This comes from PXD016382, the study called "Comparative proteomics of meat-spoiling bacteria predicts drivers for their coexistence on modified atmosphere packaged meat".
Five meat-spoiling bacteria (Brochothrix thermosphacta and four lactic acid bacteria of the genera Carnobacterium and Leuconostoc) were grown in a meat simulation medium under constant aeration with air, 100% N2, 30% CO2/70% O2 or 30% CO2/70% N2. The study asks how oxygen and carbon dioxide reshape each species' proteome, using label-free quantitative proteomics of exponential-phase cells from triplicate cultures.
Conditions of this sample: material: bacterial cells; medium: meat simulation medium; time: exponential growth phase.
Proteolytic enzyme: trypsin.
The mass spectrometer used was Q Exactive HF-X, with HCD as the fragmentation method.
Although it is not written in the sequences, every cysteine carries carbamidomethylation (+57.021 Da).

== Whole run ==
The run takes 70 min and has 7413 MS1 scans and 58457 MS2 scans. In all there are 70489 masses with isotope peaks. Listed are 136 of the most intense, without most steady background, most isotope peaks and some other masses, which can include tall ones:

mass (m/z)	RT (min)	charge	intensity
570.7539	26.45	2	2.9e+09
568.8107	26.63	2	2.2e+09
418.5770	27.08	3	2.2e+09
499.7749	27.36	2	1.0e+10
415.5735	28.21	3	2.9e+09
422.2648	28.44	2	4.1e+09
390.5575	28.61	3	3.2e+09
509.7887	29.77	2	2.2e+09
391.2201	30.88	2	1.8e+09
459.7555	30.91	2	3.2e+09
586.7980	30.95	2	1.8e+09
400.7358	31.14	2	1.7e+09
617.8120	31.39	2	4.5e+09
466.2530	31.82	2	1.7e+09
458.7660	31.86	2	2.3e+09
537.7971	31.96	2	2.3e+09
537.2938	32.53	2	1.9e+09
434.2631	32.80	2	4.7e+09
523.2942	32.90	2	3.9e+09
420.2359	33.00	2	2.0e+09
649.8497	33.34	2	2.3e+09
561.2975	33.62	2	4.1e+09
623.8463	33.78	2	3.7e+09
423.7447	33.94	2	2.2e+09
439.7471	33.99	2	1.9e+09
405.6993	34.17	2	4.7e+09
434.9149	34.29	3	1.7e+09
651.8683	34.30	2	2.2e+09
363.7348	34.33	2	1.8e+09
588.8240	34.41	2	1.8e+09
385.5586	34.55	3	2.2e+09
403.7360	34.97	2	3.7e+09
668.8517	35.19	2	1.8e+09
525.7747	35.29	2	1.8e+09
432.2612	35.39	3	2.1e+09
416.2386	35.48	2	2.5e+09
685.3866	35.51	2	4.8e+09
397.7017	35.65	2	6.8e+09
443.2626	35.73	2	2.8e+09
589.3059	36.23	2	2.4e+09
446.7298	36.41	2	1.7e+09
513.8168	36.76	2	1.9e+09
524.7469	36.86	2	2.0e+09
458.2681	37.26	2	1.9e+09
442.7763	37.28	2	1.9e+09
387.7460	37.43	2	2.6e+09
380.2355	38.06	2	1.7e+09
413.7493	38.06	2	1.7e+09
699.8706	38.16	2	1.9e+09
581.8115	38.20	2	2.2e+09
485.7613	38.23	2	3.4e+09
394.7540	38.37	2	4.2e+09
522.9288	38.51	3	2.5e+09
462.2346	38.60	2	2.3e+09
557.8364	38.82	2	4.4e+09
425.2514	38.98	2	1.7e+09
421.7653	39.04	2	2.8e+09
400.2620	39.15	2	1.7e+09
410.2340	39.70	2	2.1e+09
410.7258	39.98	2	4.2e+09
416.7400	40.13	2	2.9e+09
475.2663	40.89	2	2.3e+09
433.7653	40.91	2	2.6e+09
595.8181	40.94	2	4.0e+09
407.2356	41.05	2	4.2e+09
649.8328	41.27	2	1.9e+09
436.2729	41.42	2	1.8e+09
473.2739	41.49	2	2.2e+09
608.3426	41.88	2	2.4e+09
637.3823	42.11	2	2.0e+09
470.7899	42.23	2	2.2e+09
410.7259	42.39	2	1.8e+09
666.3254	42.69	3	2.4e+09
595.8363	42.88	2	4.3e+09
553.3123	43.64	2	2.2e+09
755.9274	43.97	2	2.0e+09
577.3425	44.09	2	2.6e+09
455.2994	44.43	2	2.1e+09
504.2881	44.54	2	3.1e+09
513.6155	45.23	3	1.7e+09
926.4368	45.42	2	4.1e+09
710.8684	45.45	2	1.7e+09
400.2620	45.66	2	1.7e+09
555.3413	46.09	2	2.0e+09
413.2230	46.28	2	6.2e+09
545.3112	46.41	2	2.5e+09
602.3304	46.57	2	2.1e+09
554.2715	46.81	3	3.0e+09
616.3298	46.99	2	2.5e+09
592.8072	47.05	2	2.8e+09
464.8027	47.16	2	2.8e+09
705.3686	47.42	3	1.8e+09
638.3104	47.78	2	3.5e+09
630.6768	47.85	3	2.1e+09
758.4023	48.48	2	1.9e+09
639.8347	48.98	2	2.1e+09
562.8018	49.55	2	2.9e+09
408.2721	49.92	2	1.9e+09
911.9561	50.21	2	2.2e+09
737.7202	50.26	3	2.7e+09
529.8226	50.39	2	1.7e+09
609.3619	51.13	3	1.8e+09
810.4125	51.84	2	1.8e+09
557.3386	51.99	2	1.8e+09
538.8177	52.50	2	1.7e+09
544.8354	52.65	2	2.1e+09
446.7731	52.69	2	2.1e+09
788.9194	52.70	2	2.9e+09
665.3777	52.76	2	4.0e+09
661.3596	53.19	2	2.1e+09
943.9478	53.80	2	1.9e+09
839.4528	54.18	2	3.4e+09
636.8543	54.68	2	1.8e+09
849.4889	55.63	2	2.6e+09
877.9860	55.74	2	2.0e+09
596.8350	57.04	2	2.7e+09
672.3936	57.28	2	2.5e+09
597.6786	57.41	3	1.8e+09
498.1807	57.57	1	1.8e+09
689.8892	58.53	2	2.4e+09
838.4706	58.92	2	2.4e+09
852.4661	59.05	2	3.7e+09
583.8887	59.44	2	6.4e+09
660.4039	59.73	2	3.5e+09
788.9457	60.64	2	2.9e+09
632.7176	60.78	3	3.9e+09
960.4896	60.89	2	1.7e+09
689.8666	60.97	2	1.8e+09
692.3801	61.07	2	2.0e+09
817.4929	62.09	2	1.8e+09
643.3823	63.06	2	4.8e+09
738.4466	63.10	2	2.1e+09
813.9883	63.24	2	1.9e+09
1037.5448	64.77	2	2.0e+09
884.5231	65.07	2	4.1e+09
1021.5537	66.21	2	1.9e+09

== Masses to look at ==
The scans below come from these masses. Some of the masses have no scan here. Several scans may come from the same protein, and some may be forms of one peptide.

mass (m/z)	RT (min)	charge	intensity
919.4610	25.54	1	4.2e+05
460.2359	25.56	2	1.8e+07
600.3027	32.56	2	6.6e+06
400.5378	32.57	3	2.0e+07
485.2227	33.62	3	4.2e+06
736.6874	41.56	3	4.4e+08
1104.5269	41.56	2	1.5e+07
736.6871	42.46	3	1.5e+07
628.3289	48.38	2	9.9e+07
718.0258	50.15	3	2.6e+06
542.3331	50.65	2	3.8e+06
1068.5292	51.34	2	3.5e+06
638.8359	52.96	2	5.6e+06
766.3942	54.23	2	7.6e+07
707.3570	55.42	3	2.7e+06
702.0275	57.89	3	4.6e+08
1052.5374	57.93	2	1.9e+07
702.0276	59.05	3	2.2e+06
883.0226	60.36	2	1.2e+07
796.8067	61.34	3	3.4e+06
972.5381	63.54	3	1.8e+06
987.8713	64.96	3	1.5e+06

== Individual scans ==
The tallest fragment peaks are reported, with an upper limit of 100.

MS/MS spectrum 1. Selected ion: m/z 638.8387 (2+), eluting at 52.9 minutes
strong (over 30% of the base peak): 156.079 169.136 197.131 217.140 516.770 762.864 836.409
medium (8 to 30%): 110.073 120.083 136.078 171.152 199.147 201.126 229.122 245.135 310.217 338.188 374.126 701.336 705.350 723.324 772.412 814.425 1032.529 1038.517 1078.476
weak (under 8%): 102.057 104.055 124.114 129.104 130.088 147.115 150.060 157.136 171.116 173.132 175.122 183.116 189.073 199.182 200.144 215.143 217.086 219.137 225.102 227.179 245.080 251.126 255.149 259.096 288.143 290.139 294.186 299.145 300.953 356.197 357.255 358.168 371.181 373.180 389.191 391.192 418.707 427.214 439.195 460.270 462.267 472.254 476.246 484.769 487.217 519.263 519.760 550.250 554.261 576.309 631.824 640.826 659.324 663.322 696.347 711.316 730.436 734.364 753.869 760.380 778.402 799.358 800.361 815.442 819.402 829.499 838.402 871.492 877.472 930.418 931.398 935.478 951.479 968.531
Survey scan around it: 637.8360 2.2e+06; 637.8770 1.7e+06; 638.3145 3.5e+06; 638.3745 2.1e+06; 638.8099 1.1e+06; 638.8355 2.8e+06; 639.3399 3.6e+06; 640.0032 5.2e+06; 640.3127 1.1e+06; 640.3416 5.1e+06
Peptide call: LMPVLGM[+15.9949]YTVH (high, 99%)
Source protein: Acetaldehyde dehydrogenase (BTBSAS_20015, A0A1D2LUF8)
What each peak is: imm(M) at 104.055, imm(H) at 110.073, imm(Y) at 136.078, y1 at 156.079, a2 at 217.140, b2 at 245.135, y2 at 255.149, internal-PVL at 310.217, y3-H2O at 338.188, y3 at 356.197, y7²⁺ at 418.707, y9-CH4SO²⁺ at 484.769, y9²⁺ at 516.770, y4 at 519.263, y6-CH4SO at 659.324, y6 at 723.324, y7-CH4SO at 772.412, y7 at 836.409, y8 at 935.478, y9-CH4SO at 968.531, y9 at 1032.529

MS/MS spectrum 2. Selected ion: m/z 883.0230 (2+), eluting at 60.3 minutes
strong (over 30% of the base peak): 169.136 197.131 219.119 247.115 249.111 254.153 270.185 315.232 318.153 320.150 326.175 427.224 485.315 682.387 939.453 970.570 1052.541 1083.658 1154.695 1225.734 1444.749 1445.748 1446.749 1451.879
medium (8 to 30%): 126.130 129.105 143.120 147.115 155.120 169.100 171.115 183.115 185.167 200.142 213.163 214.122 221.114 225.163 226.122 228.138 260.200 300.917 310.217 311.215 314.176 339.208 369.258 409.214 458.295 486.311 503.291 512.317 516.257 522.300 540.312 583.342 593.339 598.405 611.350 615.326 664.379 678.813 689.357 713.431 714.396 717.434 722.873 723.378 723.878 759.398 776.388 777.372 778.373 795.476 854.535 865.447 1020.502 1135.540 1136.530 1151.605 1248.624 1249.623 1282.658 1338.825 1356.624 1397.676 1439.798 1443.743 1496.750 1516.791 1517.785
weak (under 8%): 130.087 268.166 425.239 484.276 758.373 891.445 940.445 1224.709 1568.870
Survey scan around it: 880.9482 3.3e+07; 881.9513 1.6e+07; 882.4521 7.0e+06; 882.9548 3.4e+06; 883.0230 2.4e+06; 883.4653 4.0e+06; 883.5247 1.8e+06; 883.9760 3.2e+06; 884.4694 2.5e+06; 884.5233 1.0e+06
Peptide call: PVETLAAISGLDIPAGIK (high, 99%)
Source protein: Acetaldehyde dehydrogenase (BTBSAS_20015, A0A1D2LUF8)
What each peak is: y1-H2O at 129.105, y1-NH3 at 130.087, y1 at 147.115, a2 at 169.136, b2 at 197.131, internal-PAG at 226.122, y2 at 260.200, b3 at 326.175, internal-IPAG at 339.208, internal-LAAI at 369.258, b4-H2O at 409.214, b4 at 427.224, y5 at 485.315, a5 at 512.317, b5-H2O at 522.300, b5 at 540.312, b6-H2O at 593.339, y6 at 598.405, b6 at 611.350, b7-H2O at 664.379, b7 at 682.387, y7 at 713.431, b8 at 795.476, y10 at 970.570, y11 at 1083.658, y12 at 1154.695, y13 at 1225.734, y14 at 1338.825

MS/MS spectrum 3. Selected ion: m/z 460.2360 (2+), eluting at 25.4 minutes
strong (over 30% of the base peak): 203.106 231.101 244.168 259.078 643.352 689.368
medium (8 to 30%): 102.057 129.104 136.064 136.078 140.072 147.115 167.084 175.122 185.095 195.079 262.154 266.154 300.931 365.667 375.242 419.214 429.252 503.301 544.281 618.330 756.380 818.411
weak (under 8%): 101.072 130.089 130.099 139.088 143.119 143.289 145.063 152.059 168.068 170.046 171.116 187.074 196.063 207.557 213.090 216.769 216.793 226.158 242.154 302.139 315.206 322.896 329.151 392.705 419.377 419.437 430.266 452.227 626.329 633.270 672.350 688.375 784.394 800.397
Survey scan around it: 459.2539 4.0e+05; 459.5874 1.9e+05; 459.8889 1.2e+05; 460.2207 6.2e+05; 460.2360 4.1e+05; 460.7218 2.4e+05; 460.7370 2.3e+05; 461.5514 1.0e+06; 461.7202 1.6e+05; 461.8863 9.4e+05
Peptide call: TEADQLSR (high, 99%)
Source protein: Acetaldehyde dehydrogenase (BTBSAS_20015, A0A1D2LUF8)
What each peak is: imm(Q) at 101.072, imm(E) at 102.057, y1 at 175.122, internal-AD at 187.074, a2 at 203.106, b2-H2O at 213.090, b2 at 231.101, internal-QL at 242.154, y2 at 262.154, b3 at 302.139, y3 at 375.242, y4 at 503.301, y5 at 618.330, y6 at 689.368, y7-H2O at 800.397, y7 at 818.411
Another precursor seems to contribute: EM[+15.9949]VDNAPK, charge 2, m/z 460.22; its peaks: y1 at 147.115, y2 at 244.168, y3 at 315.206, y4 at 429.252, y5 at 544.281, y6 at 643.352

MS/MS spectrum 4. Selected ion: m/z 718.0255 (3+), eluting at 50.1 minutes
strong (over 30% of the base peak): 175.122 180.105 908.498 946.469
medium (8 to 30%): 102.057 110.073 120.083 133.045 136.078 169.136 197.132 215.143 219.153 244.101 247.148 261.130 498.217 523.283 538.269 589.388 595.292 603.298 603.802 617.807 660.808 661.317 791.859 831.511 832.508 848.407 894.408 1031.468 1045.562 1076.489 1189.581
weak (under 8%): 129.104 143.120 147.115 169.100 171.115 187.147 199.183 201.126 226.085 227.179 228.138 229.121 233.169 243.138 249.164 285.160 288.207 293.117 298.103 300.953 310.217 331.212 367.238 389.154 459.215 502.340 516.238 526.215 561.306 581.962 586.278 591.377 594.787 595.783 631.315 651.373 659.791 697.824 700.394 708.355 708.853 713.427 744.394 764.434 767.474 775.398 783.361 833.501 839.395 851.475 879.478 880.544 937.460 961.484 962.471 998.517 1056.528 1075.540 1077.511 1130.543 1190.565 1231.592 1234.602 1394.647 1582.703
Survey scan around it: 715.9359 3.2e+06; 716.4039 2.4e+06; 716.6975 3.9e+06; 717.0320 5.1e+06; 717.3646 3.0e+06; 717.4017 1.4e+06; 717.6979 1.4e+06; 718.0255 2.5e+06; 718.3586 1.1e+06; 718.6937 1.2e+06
Relative to scan 1, this peptide measures about 875.39 Da heavier. Shifted by that mass: that scan's y1 to 1031.468 (y8 here), y2 to 1130.543 (y9 here), y3 to 1231.592 (y10 here), y4 to 1394.647 (y11 here).
Peptide call: LM[+15.9949]PVLGMYTVHSW[+31.9898]EEGVR (medium, 80%)
Source protein: Acetaldehyde dehydrogenase (BTBSAS_20015, A0A1D2LUF8), if the peptide is right
What each peak is: imm(E) at 102.057, imm(H) at 110.073, imm(Y) at 136.078, y1 at 175.122, b2-CH4SO at 197.132, b2 at 261.130, internal-PVL at 310.217, y3 at 331.212, internal-PVLG at 367.238, y8²⁺ at 516.238, y16³⁺ at 631.315, y11²⁺ at 697.824, y13-NH3²⁺ at 783.361, y13²⁺ at 791.859, y14-H2O²⁺ at 839.395, y14²⁺ at 848.407, y7 at 894.408, y16-H2O²⁺ at 937.460, y16²⁺ at 946.469, y8 at 1031.468, y9 at 1130.543, y10 at 1231.592, y11 at 1394.647, y13 at 1582.703

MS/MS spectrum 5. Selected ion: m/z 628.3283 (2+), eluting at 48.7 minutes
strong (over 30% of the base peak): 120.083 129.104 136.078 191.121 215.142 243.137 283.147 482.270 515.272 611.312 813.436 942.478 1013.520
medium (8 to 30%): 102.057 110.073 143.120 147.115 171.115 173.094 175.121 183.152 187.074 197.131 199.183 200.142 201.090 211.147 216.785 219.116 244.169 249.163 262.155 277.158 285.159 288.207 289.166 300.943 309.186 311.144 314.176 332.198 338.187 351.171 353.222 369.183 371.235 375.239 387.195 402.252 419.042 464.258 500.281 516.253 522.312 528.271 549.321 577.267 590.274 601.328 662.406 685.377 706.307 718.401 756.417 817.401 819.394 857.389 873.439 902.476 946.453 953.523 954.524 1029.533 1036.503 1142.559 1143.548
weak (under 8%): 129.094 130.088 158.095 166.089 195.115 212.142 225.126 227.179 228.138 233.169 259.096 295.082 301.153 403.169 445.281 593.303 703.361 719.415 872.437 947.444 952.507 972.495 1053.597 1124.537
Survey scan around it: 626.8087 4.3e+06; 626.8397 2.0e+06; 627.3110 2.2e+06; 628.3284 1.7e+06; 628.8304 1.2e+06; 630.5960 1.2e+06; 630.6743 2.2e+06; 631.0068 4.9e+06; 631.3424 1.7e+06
Peptide call: LEAEGAYFLSR (high, 99%)
Source protein: Acetaldehyde dehydrogenase (BTBSAS_20015, A0A1D2LUF8)
What each peak is: imm(E) at 102.057, imm(F) at 120.083, imm(Y) at 136.078, y1-NH3 at 158.095, y1 at 175.121, a2 at 215.142, b2-H2O at 225.126, b2 at 243.137, y2 at 262.155, b3 at 314.176, y3 at 375.239, y4 at 522.312, y5 at 685.377, y6 at 756.417, y7 at 813.436, y8 at 942.478, y9 at 1013.520, y10 at 1142.559

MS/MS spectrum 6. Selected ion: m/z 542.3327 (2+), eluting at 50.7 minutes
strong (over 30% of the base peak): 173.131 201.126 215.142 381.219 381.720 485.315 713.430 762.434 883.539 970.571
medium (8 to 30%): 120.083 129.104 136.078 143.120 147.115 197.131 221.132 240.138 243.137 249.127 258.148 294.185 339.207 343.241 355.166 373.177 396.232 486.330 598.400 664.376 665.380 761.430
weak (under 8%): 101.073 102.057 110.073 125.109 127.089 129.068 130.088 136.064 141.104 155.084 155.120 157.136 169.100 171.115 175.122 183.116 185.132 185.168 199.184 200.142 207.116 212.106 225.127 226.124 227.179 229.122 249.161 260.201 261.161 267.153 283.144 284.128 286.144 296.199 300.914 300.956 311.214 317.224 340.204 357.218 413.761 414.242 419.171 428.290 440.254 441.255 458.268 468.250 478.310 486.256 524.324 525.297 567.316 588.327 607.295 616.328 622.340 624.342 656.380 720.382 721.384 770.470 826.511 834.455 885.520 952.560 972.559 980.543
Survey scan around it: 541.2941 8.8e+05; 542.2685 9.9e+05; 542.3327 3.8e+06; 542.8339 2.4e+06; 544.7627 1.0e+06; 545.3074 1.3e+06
Compared with scan 2, the neutral mass is about 681.38 Da lighter. Recurring here: scan 2's y1, y2, y5, y6, y7 and y10.
Peptide call: ISGLDIPAGIK (high, 99%)
Source protein: Acetaldehyde dehydrogenase (BTBSAS_20015, A0A1D2LUF8)
What each peak is: y1-H2O at 129.104, y1-NH3 at 130.088, y1 at 147.115, a2 at 173.131, b2-H2O at 183.116, b2 at 201.126, internal-PAG at 226.124, b3-H2O at 240.138, b3 at 258.148, y2 at 260.201, internal-GLD at 286.144, y3 at 317.224, internal-IPAG at 339.207, y7²⁺ at 357.218, internal-SGLD at 373.177, y8²⁺ at 413.761, b5-H2O at 468.250, y5 at 485.315, y6 at 598.400, y7 at 713.430, y8 at 826.511, y9 at 883.539, y10-H2O at 952.560, y10 at 970.571

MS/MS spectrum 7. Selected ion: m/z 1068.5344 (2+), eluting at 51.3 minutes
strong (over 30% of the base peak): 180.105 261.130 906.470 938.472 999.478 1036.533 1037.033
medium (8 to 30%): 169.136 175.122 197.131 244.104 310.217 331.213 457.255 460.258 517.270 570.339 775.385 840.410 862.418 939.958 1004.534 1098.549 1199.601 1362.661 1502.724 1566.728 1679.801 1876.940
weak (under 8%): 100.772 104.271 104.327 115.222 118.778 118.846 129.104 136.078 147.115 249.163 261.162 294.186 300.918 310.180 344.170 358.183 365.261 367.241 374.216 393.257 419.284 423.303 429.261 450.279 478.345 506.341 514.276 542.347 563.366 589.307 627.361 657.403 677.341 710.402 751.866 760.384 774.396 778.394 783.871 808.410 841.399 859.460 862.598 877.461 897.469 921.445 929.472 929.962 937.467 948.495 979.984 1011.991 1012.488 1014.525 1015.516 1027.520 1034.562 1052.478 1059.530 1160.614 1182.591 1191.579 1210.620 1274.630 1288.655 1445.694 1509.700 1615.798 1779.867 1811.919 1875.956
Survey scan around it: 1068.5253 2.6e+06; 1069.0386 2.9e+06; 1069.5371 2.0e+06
Peptide call: LM[+15.9949]PVLGM[+15.9949]YTVHSWEEGVR (high, 99%)
Source protein: Acetaldehyde dehydrogenase (BTBSAS_20015, A0A1D2LUF8)
What each peak is: imm(Y) at 136.078, y1 at 175.122, b2-CH4SO at 197.131, b2 at 261.130, b3-CH4SO at 294.186, internal-PVL at 310.217, y3 at 331.213, internal-M[+15.9949]PV at 344.170, b3 at 358.183, internal-PVLG at 367.241, b4-CH4SO at 393.257, a4 at 429.261, b4 at 457.255, y4 at 460.258, b5-CH4SO at 506.341, internal-PVLGM[+15.9949] at 514.276, a5 at 542.347, b6-CH4SO at 563.366, b5 at 570.339, y5 at 589.307, b6 at 627.361, internal-PVLGM[+15.9949]Y at 677.341, b7-CH4SO at 710.402, y13-CH4SO²⁺ at 751.866, b7 at 774.396, y6 at 775.385, y13²⁺ at 783.871, y14-CH4SO²⁺ at 808.410, y14²⁺ at 840.410, y7 at 862.418, y16-CH4SO²⁺ at 906.470, y16-H2O²⁺ at 929.472, y16-NH3²⁺ at 929.962, b8 at 937.467, y16²⁺ at 938.472, y17-CH4SO²⁺ at 979.984, y8 at 999.478, y17²⁺ at 1011.991, y17²⁺ M+1 at 1012.488, parent-CH4SO²⁺ at 1036.533, parent-CH4SO²⁺ M+1 at 1037.033, parent-H2O²⁺ at 1059.530, y9 at 1098.549, y10 at 1199.601, y11 at 1362.661, y12-CH4SO at 1445.694, y13-CH4SO at 1502.724, y12 at 1509.700, y13 at 1566.728, y14 at 1679.801

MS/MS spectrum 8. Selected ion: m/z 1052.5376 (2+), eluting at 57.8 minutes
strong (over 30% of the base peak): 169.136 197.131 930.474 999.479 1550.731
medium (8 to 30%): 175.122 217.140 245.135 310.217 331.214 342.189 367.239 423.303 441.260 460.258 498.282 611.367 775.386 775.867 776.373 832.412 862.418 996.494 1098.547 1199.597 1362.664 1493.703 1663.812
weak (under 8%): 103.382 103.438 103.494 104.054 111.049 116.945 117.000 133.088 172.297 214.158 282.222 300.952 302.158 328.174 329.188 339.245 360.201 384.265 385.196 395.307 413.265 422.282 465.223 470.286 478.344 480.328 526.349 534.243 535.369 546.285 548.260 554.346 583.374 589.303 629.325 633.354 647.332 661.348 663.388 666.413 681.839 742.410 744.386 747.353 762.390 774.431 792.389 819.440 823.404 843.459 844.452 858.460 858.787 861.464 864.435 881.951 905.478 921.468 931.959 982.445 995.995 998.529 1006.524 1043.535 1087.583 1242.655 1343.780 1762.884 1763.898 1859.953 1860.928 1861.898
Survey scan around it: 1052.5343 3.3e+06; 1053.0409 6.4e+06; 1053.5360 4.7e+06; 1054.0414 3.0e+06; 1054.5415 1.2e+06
Compared with scan 7, this peptide measures about 31.99 Da lighter. Shared peaks include scan 7's y4, y5, y6, y7, y8, y9, y10 and y11. Shifted by that mass, divided by the ion's charge: scan 7's b7 to 742.410, b8 to 905.478, y17²⁺ to 995.995.
Peptide call: LMPVLGMYTVHSWEEGVR (high, 99%)
Source protein: Acetaldehyde dehydrogenase (BTBSAS_20015, A0A1D2LUF8)
What each peak is: imm(M) at 104.054, internal-PV-CO at 169.136, y1 at 175.122, internal-PV at 197.131, a2 at 217.140, b2 at 245.135, internal-LGM at 302.158, internal-PVL at 310.217, internal-MPV at 328.174, y3 at 331.214, b3 at 342.189, internal-PVLG at 367.239, a4 at 413.265, b4 at 441.260, y4 at 460.258, internal-LGMY at 465.223, internal-PVLGM at 498.282, a5 at 526.349, b5 at 554.346, a6 at 583.374, y5 at 589.303, b6 at 611.367, internal-PVLGMY at 661.348, y11²⁺ at 681.839, b7 at 742.410, y12²⁺ at 747.353, y6 at 775.386, y13²⁺ at 775.867, y13²⁺ M+1 at 776.373, y14-H2O²⁺ at 823.404, y14²⁺ at 832.412, y7 at 862.418, y15²⁺ at 881.951, b8 at 905.478, y16-H2O²⁺ at 921.468, y16²⁺ at 930.474, y8-NH3 at 982.445, y17²⁺ at 995.995, y17²⁺ M+1 at 996.494, y8 at 999.479, b9 at 1006.524, parent-H2O²⁺ at 1043.535, b10-H2O at 1087.583, y9 at 1098.547, y10 at 1199.597, b11 at 1242.655, y11 at 1362.664, y12 at 1493.703, y13 at 1550.731, y14 at 1663.812, y15 at 1762.884, y15 M+1 at 1763.898, y16 at 1859.953

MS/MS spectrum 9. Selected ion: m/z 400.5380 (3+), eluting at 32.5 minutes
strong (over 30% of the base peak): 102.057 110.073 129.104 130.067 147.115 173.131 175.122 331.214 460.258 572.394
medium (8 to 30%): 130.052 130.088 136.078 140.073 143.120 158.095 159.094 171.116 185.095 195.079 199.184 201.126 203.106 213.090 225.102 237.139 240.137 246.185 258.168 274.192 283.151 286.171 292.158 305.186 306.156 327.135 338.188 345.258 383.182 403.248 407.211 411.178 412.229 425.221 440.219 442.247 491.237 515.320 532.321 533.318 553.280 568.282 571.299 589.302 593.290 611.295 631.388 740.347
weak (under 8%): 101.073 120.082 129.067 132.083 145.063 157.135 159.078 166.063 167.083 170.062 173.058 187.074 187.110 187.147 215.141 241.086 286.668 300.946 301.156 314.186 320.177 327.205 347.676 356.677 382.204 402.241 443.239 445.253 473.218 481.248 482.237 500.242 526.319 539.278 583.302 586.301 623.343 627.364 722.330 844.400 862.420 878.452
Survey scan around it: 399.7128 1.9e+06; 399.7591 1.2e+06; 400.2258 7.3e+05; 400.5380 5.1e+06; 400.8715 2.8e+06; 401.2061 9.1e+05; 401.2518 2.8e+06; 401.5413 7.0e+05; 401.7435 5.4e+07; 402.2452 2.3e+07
Compared with scan 8, this peptide measures about 904.47 Da lighter. The peaks in common include that scan's y1, y3, y4, y5 and y7. Moved by the same mass: scan 8's b11 to 338.188 (b3 here).
Peptide call: TVHSWEEGVR (high, 99%)
Source protein: Acetaldehyde dehydrogenase (BTBSAS_20015, A0A1D2LUF8)
What each peak is: imm(E) at 102.057, imm(H) at 110.073, y1-NH3 at 158.095, imm(W) at 159.094, a2 at 173.131, y1 at 175.122, b2 at 201.126, y2 at 274.192, b5²⁺ at 306.156, y3-NH3 at 314.186, b3-H2O at 320.177, y3 at 331.214, b3 at 338.188, b4-H2O at 407.211, b4 at 425.221, y4-H2O at 442.247, y4 at 460.258, y8-H2O²⁺ at 491.237, y8²⁺ at 500.242, y5 at 589.302, b5-H2O at 593.290, b6-H2O at 722.330, b6 at 740.347, y7-H2O at 844.400, y7 at 862.420

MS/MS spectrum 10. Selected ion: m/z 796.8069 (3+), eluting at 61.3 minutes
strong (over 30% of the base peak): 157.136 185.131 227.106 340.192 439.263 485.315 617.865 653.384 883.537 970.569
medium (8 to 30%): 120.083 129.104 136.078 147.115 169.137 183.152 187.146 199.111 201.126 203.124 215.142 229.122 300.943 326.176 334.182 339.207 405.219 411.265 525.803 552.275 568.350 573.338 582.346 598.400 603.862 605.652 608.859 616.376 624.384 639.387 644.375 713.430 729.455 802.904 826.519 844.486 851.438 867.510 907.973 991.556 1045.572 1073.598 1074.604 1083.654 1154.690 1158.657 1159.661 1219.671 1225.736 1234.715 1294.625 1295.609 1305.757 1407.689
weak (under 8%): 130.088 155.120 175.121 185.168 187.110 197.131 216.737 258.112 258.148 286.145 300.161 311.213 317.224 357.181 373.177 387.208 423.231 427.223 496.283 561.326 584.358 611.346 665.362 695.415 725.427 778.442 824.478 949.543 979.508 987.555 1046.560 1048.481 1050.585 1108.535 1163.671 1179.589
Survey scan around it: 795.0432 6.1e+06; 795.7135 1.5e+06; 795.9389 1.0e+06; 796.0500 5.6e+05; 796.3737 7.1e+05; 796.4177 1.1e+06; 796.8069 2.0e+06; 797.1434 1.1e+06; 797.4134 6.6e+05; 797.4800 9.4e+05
Relative to scan 2, this peptide measures about 623.37 Da heavier. The peaks in common include scan 2's y1, y5, y6, y7, y10, y11, y12 and y13. Moved by the same mass: scan 2's b3 to 949.543 (b9 here), b4 to 1050.585 (b10 here), b5 to 1163.671 (b11 here), b6 to 1234.715 (b12 here), b7 to 1305.757 (b13 here).
Peptide call: PELVGKPVETLAAISGLDIPAGIK (high, 99%)
Source protein: Acetaldehyde dehydrogenase (BTBSAS_20015, A0A1D2LUF8)
What each peak is: y1-H2O at 129.104, y1-NH3 at 130.088, y1 at 147.115, internal-LA-CO at 157.136, internal-PV-CO at 169.137, internal-LA at 185.131, internal-TL-CO at 187.146, internal-PV at 197.131, a2 at 199.111, internal-IS at 201.126, internal-TL at 215.142, b2 at 227.106, internal-VE at 229.122, internal-ISG at 258.148, internal-GLD at 286.145, y3 at 317.224, internal-PVE at 326.176, internal-IPAG at 339.207, b3 at 340.192, internal-SGLD at 373.177, a4 at 411.265, internal-PVET at 427.223, b4 at 439.263, y5 at 485.315, b5 at 496.283, b10²⁺ at 525.803, b11-H2O²⁺ at 573.338, b11²⁺ at 582.346, y6 at 598.400, b12-H2O²⁺ at 608.859, internal-PVETLA at 611.346, b12²⁺ at 617.865, b6 at 624.384, b13-H2O²⁺ at 644.375, b13²⁺ at 653.384, y7-H2O at 695.415, y7 at 713.430, y8 at 826.519, y9 at 883.537, b9 at 949.543, y10 at 970.569, b10 at 1050.585, y11 at 1083.654, y12 at 1154.690, b11 at 1163.671, y13 at 1225.736, b12 at 1234.715, b13 at 1305.757

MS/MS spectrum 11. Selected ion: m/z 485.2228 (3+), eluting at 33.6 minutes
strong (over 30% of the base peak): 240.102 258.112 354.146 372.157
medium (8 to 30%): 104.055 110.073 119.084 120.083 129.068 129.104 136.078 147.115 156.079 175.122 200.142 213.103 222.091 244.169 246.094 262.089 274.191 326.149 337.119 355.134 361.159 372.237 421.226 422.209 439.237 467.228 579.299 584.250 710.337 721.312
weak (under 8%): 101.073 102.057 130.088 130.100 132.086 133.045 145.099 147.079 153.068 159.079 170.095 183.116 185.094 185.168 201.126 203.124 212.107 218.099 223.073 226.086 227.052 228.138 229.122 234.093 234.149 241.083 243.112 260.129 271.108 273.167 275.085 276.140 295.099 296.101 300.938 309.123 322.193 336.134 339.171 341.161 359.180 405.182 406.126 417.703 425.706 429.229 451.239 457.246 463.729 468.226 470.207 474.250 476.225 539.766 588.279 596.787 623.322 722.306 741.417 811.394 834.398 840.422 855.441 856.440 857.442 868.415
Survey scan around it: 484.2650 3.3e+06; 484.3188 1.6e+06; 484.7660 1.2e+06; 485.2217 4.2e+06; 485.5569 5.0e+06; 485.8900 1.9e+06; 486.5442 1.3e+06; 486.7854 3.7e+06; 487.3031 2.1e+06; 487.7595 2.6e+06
Peptide call: TCNMLLHNEGAGH (fairly high, 90%)
Source protein: Acetaldehyde dehydrogenase (BTBSAS_20015, A0A1D2LUF8)
What each peak is: imm(E) at 102.057, imm(M) at 104.055, imm(H) at 110.073, imm(C(cam)) at 133.045, y1 at 156.079, y2 at 213.103, a2 at 234.093, b2 at 262.089, y4 at 341.161, y7²⁺ at 361.159, y8²⁺ at 417.703, y5 at 470.207, y10²⁺ at 539.766, y6 at 584.250, y11-NH3²⁺ at 588.279, y11²⁺ at 596.787, y7 at 721.312, y8 at 834.398

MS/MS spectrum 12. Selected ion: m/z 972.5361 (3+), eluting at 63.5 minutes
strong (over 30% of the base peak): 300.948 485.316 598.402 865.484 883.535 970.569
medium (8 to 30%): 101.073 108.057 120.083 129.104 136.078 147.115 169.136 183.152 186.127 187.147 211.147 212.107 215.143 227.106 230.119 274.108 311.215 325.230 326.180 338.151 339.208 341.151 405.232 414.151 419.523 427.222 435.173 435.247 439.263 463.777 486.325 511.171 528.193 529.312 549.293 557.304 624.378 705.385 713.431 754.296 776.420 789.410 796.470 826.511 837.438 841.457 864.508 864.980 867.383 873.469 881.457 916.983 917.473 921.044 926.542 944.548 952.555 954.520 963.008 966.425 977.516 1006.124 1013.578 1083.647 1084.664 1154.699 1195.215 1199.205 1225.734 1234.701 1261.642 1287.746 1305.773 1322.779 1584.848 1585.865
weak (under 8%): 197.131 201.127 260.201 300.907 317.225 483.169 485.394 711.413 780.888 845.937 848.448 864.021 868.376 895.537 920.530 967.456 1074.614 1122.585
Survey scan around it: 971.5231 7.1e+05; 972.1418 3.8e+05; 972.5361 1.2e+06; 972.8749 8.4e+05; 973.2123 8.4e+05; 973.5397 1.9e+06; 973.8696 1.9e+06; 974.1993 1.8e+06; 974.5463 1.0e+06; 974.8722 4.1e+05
Compared with scan 10, this peptide measures about 527.19 Da heavier. Shared peaks include that scan's y6, y7, y8, y9, y10, y11, y12 and y13. Shifted by that mass, divided by the ion's charge: that scan's b2 to 754.296 (b8 here), b3 to 867.383 (b9 here), b10²⁺ to 789.410 (b16²⁺ here), b11²⁺ to 845.937 (b17²⁺ here), b12²⁺ to 881.457 (b18²⁺ here).
Peptide call: [-18.0106]-EGGGMNPELVGKPVETLAAISGLDIPAGIK (low, 60%)
Source protein: Acetaldehyde dehydrogenase (BTBSAS_20015, A0A1D2LUF8), if the peptide is right
What each peak is: y1-H2O at 129.104, y1 at 147.115, y2 at 260.201, y3 at 317.225, internal-KPV at 325.230, internal-IPAG at 339.208, internal-NPE at 341.151, b5 at 414.151, internal-PVET at 427.222, internal-PELV at 439.263, y5 at 485.316, b6-NH3 at 511.171, b6 at 528.193, y6 at 598.402, internal-PELVGK at 624.378, y7 at 713.431, b8 at 754.296, b16-NH3²⁺ at 780.888, b16²⁺ at 789.410, y8 at 826.511, b17-NH3²⁺ at 837.438, b17²⁺ at 845.937, b9 at 867.383, b18²⁺ at 881.457, y9 at 883.535, b19²⁺ at 916.983, y10-H2O at 952.555, y10 at 970.569, y11 at 1083.647, y12 at 1154.699, y13 at 1225.734

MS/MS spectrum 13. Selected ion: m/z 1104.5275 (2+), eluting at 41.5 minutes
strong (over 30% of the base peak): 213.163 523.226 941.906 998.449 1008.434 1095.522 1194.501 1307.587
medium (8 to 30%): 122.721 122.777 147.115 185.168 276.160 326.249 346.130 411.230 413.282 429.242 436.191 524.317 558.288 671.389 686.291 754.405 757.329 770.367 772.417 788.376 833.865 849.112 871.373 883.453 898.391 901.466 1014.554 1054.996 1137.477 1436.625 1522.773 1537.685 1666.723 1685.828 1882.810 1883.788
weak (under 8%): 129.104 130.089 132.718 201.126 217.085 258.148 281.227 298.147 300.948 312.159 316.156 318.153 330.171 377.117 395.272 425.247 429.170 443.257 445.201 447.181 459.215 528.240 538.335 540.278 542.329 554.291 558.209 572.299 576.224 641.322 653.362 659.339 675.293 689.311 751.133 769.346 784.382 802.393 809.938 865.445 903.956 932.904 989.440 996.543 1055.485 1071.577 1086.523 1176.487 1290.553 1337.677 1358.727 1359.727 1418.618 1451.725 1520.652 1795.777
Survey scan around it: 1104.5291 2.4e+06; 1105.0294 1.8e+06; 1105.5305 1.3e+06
Peptide call: VLISEETEIGEHNAYSCEK (high, 99%)
Source protein: Acetaldehyde dehydrogenase (BTBSAS_20015, A0A1D2LUF8)
What each peak is: y1-H2O at 129.104, y1-NH3 at 130.089, y1 at 147.115, a2 at 185.168, internal-IS at 201.126, b2 at 213.163, internal-SE at 217.085, y2-H2O at 258.148, y2 at 276.160, internal-ISE-H2O at 312.159, b3 at 326.249, internal-ISE at 330.171, internal-SEE at 346.130, internal-SCE at 377.117, b4-H2O at 395.272, b4 at 413.282, y3 at 436.191, internal-LISE at 443.257, internal-SEET at 447.181, internal-ISEE at 459.215, y4 at 523.226, b5-H2O at 524.317, b5 at 542.329, b6-H2O at 653.362, y5 at 686.291, b7-H2O at 754.405, y6 at 757.329, y13²⁺ at 769.346, b7 at 772.417, y14²⁺ at 833.865, y7 at 871.373, b8-H2O at 883.453, y15²⁺ at 898.391, b8 at 901.466, y16-H2O²⁺ at 932.904, y16²⁺ at 941.906, y17-H2O²⁺ at 989.440, b9-H2O at 996.543, y17²⁺ at 998.449, y8 at 1008.434, b9 at 1014.554, y18²⁺ at 1054.996, b10 at 1071.577, parent-H2O²⁺ at 1095.522, y9 at 1137.477, y10-H2O at 1176.487, y10 at 1194.501, y11-NH3 at 1290.553, y11 at 1307.587, b12 at 1337.677, y12-H2O at 1418.618, y12 at 1436.625, b13 at 1451.725, y13-NH3 at 1520.652, b14 at 1522.773, y13 at 1537.685, y14 at 1666.723, b15 at 1685.828, y15 at 1795.777, y16 at 1882.810

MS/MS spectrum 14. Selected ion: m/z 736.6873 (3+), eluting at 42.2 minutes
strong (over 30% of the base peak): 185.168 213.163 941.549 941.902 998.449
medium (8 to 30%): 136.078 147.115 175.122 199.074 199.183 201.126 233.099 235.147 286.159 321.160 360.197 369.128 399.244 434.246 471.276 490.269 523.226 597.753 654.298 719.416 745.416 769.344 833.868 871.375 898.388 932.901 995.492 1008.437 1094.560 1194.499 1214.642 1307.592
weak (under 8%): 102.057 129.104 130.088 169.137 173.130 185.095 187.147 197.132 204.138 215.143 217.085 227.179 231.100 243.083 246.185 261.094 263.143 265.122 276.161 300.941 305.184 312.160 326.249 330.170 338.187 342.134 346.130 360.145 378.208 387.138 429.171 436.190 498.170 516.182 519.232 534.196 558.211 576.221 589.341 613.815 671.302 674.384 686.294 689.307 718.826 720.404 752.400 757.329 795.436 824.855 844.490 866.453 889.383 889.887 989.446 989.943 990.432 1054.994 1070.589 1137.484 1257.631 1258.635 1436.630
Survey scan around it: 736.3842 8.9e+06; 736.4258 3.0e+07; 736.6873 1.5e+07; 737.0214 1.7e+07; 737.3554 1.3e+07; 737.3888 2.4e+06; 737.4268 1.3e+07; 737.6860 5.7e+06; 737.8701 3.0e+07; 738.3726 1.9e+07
Same neutral mass as scan 13, in a different charge state. Shared peaks include scan 13's y11, y12, y13²⁺, y14²⁺, y15²⁺, y16²⁺, y17²⁺ and y18²⁺.
Peptide call: VLISEETEIGEHNAYSCEK (high, 99%)
Source protein: Acetaldehyde dehydrogenase (BTBSAS_20015, A0A1D2LUF8)
What each peak is: imm(E) at 102.057, y1-H2O at 129.104, y1-NH3 at 130.088, imm(Y) at 136.078, y1 at 147.115, internal-IS-CO at 173.130, a2 at 185.168, internal-SE-H2O at 199.074, internal-LI-CO at 199.183, internal-IS at 201.126, b2 at 213.163, internal-SE at 217.085, internal-LI at 227.179, internal-ET at 231.100, y2 at 276.161, internal-ISE-H2O at 312.160, b3 at 326.249, internal-ISE at 330.170, internal-EET-H2O at 342.134, internal-SEE at 346.130, internal-EET at 360.145, y3 at 436.190, y4 at 523.226, y10²⁺ at 597.753, y11²⁺ at 654.298, y5 at 686.294, y12²⁺ at 718.826, y6 at 757.329, y13²⁺ at 769.344, y14-H2O²⁺ at 824.855, y14²⁺ at 833.868, y7 at 871.375, y15-H2O²⁺ at 889.383, y15-H2O²⁺ M+1 at 889.887, y15²⁺ at 898.388, y16-H2O²⁺ at 932.901, y16²⁺ at 941.902, y17-H2O²⁺ at 989.446, y17-NH3²⁺ at 989.943, y8-H2O at 990.432, y17²⁺ at 998.449, y8 at 1008.437, y18²⁺ at 1054.994, y9 at 1137.484, y10 at 1194.499, y11 at 1307.592, y12 at 1436.630
Another precursor seems to contribute: LTYVENYVGQTGK, charge 2, m/z 736.38; its peaks: y2 at 204.138, b2 at 215.143, y3 at 305.184, b3 at 378.208, y5 at 490.269, y6 at 589.341, y7 at 752.400, y8 at 866.453, y9 at 995.492, y10 at 1094.560, y11 at 1257.631

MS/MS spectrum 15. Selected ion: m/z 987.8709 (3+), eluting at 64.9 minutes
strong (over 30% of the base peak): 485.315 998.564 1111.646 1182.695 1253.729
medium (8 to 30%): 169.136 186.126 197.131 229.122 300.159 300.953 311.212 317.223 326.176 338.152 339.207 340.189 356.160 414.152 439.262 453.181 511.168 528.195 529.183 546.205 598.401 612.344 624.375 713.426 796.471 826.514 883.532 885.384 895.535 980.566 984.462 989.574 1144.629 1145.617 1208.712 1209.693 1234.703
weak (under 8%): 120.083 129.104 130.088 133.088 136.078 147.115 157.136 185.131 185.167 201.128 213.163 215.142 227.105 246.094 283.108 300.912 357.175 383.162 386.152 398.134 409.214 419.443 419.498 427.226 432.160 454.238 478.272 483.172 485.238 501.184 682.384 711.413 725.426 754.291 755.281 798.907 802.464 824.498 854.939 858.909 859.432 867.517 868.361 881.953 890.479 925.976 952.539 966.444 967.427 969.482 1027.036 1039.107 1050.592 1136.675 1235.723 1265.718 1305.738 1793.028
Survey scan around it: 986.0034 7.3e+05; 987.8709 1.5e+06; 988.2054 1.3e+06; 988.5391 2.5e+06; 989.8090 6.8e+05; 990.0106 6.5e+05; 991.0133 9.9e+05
Relative to scan 10, this peptide measures about 573.19 Da heavier. The peaks in common include that scan's y1, y3, y5, y6, y7, y8 and y9.
Peptide call: EGGGMNPELVGKPVETLAAIS[+27.9949]GLDIPAGIK (fairly high, 90%)
Source protein: Acetaldehyde dehydrogenase (BTBSAS_20015, A0A1D2LUF8)
What each peak is: y1-H2O at 129.104, y1-NH3 at 130.088, y1 at 147.115, internal-LA-CO at 157.136, internal-PV-CO at 169.136, internal-LA at 185.131, internal-LV-CO at 185.167, internal-GK at 186.126, internal-PV at 197.131, internal-VE-CO at 201.128, internal-LV at 213.163, internal-TL at 215.142, internal-PE at 227.105, internal-VE at 229.122, internal-MN at 246.094, b4-H2O at 283.108, internal-AIS[+27.9949] at 300.159, y3 at 317.223, internal-PVE at 326.176, internal-IPAG at 339.207, internal-PEL at 340.189, b5-H2O at 414.152, internal-PVET at 427.226, b5 at 432.160, internal-PELV at 439.262, internal-NPEL at 454.238, y5 at 485.315, b6-H2O at 528.195, b6-NH3 at 529.183, b6 at 546.205, y6 at 598.401, internal-PELVGK at 624.375, y7 at 713.426, y15-H2O²⁺ at 725.426, b8-H2O at 754.291, b8-NH3 at 755.281, y8 at 826.514, b17²⁺ at 854.939, b9-NH3 at 868.361, b18-NH3²⁺ at 881.953, y9 at 883.532, b9 at 885.384, b18²⁺ at 890.479, b19²⁺ at 925.976, y19-NH3²⁺ at 952.539, b10-H2O at 966.444, b10-NH3 at 967.427, y20-H2O²⁺ at 980.566, b10 at 984.462, y20²⁺ at 989.574, y10 at 998.564, y21²⁺ at 1039.107, y11 at 1111.646, y12 at 1182.695, y24²⁺ at 1208.712, y13-H2O at 1235.723, y13 at 1253.729, y25²⁺ at 1265.718, y18 at 1793.028

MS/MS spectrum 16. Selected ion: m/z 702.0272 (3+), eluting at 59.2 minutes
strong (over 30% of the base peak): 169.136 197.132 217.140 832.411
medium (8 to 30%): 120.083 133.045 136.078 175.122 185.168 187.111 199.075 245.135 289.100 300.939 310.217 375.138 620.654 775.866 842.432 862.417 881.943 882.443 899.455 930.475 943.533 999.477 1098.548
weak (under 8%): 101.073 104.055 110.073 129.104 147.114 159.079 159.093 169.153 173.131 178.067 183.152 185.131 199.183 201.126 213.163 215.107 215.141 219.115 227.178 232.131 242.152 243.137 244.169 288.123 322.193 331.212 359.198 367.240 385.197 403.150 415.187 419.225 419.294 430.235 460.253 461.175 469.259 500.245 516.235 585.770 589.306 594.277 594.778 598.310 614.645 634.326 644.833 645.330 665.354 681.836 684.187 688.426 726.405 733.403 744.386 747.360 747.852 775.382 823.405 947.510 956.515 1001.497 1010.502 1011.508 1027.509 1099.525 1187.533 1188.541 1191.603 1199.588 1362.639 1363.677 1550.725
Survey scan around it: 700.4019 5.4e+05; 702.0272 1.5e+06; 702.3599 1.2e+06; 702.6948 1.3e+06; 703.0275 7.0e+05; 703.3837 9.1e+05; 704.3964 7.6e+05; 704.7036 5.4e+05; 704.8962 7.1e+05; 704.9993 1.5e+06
The same neutral mass as scan 8, at another charge. Shared peaks include that scan's y10, y11²⁺, y12²⁺, y13, y13²⁺, y14²⁺, y15²⁺ and y16²⁺.
Peptide call: LMPVLGMYTVHSWEEGVR (high, 99%)
Source protein: Acetaldehyde dehydrogenase (BTBSAS_20015, A0A1D2LUF8)
What each peak is: imm(M) at 104.055, imm(H) at 110.073, imm(Y) at 136.078, imm(W) at 159.093, y1 at 175.122, a2 at 217.140, b2 at 245.135, internal-PVL at 310.217, y3 at 331.212, internal-PVLG at 367.240, internal-EEGV at 415.187, y4 at 460.253, y8²⁺ at 500.245, y5 at 589.306, y16³⁺ at 620.654, b12²⁺ at 665.354, y11²⁺ at 681.836, y12²⁺ at 747.360, y6 at 775.382, y13²⁺ at 775.866, y14-H2O²⁺ at 823.405, y14²⁺ at 832.411, y7 at 862.417, y15²⁺ at 881.943, y15²⁺ M+1 at 882.443, y16²⁺ at 930.475, y8 at 999.477, y9 at 1098.548, y10 at 1199.588, y13 at 1550.725

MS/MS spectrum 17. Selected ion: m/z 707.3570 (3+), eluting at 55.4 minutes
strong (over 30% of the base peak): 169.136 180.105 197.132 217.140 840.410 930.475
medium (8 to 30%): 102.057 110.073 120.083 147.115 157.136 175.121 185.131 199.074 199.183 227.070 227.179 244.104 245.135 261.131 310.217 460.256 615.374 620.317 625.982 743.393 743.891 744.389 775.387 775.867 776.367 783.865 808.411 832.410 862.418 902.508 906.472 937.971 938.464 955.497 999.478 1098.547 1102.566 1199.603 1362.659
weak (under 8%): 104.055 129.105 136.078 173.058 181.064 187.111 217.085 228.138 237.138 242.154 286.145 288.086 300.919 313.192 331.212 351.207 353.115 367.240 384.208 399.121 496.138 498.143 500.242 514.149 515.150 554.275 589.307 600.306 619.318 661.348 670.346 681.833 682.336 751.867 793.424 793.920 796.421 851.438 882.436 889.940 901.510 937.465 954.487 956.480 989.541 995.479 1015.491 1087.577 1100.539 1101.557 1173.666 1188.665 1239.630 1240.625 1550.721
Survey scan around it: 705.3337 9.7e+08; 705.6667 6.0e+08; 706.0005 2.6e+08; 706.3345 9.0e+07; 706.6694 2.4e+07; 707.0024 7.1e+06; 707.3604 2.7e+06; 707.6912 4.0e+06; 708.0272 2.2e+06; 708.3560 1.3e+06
Compared with scan 7, this peptide measures about 16.01 Da lighter. The peaks in common include scan 7's y4, y5, y6, y7, y8, y9, y10 and y11. Moved by the same mass, divided by the ion's charge: scan 7's y13 to 1550.721, y13²⁺ to 775.867, y14²⁺ to 832.410, y16²⁺ to 930.475.
Peptide call: LM[+15.9949]PVLGMYTVHSWEEGVR (medium, 70%) / LMPVLGM[+15.9949]YTVHSWEEGVR (very low, 30%)
These differ only in where the modification sits.
Source protein: Acetaldehyde dehydrogenase (BTBSAS_20015, A0A1D2LUF8)
What each peak is under the best match: imm(E) at 102.057, imm(M) at 104.055, imm(H) at 110.073, imm(Y) at 136.078, y1 at 175.121, b2-CH4SO at 197.132, b2 at 261.131, internal-EGV at 286.145, internal-PVL at 310.217, y3 at 331.212, internal-PVLG at 367.240, y4 at 460.256, y8²⁺ at 500.242, y5 at 589.307, y10²⁺ at 600.306, internal-PVLGMY at 661.348, y11²⁺ at 681.833, y6 at 775.387, y13²⁺ at 775.867, y13²⁺ M+1 at 776.367, y14²⁺ at 832.410, y7 at 862.418, y16²⁺ at 930.475, y17-NH3²⁺ at 995.479, y8 at 999.478, y9 at 1098.547, y10 at 1199.603, b11-H2O at 1240.625, y11 at 1362.659, y13 at 1550.721

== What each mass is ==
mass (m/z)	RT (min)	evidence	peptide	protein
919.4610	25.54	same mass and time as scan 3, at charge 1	TEADQLSR	Acetaldehyde dehydrogenase (A0A1D2LUF8)
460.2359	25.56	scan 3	TEADQLSR	Acetaldehyde dehydrogenase (A0A1D2LUF8)
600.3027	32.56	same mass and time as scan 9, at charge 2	TVHSWEEGVR	Acetaldehyde dehydrogenase (A0A1D2LUF8)
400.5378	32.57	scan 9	TVHSWEEGVR	Acetaldehyde dehydrogenase (A0A1D2LUF8)
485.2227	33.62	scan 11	TCNMLLHNEGAGH	Acetaldehyde dehydrogenase (A0A1D2LUF8)
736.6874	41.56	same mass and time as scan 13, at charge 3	VLISEETEIGEHNAYSCEK	Acetaldehyde dehydrogenase (A0A1D2LUF8)
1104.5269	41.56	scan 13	VLISEETEIGEHNAYSCEK	Acetaldehyde dehydrogenase (A0A1D2LUF8)
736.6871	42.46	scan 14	VLISEETEIGEHNAYSCEK	Acetaldehyde dehydrogenase (A0A1D2LUF8)
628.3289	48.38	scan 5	LEAEGAYFLSR	Acetaldehyde dehydrogenase (A0A1D2LUF8)
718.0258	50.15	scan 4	LM[+15.9949]PVLGMYTVHSW[+31.9898]EEGVR (uncertain)	Acetaldehyde dehydrogenase (A0A1D2LUF8), if the peptide is right
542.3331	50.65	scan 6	ISGLDIPAGIK	Acetaldehyde dehydrogenase (A0A1D2LUF8)
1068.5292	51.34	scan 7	LM[+15.9949]PVLGM[+15.9949]YTVHSWEEGVR	Acetaldehyde dehydrogenase (A0A1D2LUF8)
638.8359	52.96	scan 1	LMPVLGM[+15.9949]YTVH	Acetaldehyde dehydrogenase (A0A1D2LUF8)
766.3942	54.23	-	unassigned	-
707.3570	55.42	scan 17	LM[+15.9949]PVLGMYTVHSWEEGVR (site uncertain)	Acetaldehyde dehydrogenase (A0A1D2LUF8)
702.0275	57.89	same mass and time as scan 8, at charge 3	LMPVLGMYTVHSWEEGVR	Acetaldehyde dehydrogenase (A0A1D2LUF8)
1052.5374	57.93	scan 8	LMPVLGMYTVHSWEEGVR	Acetaldehyde dehydrogenase (A0A1D2LUF8)
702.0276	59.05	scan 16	LMPVLGMYTVHSWEEGVR	Acetaldehyde dehydrogenase (A0A1D2LUF8)
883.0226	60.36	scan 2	PVETLAAISGLDIPAGIK	Acetaldehyde dehydrogenase (A0A1D2LUF8)
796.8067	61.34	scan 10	PELVGKPVETLAAISGLDIPAGIK	Acetaldehyde dehydrogenase (A0A1D2LUF8)
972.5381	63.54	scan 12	[-18.0106]-EGGGMNPELVGKPVETLAAISGLDIPAGIK (uncertain)	Acetaldehyde dehydrogenase (A0A1D2LUF8), if the peptide is right
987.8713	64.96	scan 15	EGGGMNPELVGKPVETLAAIS[+27.9949]GLDIPAGIK	Acetaldehyde dehydrogenase (A0A1D2LUF8)

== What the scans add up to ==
- Scans 1, 2, 3, 5, 6, 7, 8, 9, 10, 11, 13, 14, 15, 16 and 17: 11 peptides of Acetaldehyde dehydrogenase (BTBSAS_20015, A0A1D2LUF8). These scans cover residues 268-286 and 291-370 of its 446 residues. Scans 4 and 12 may belong here too.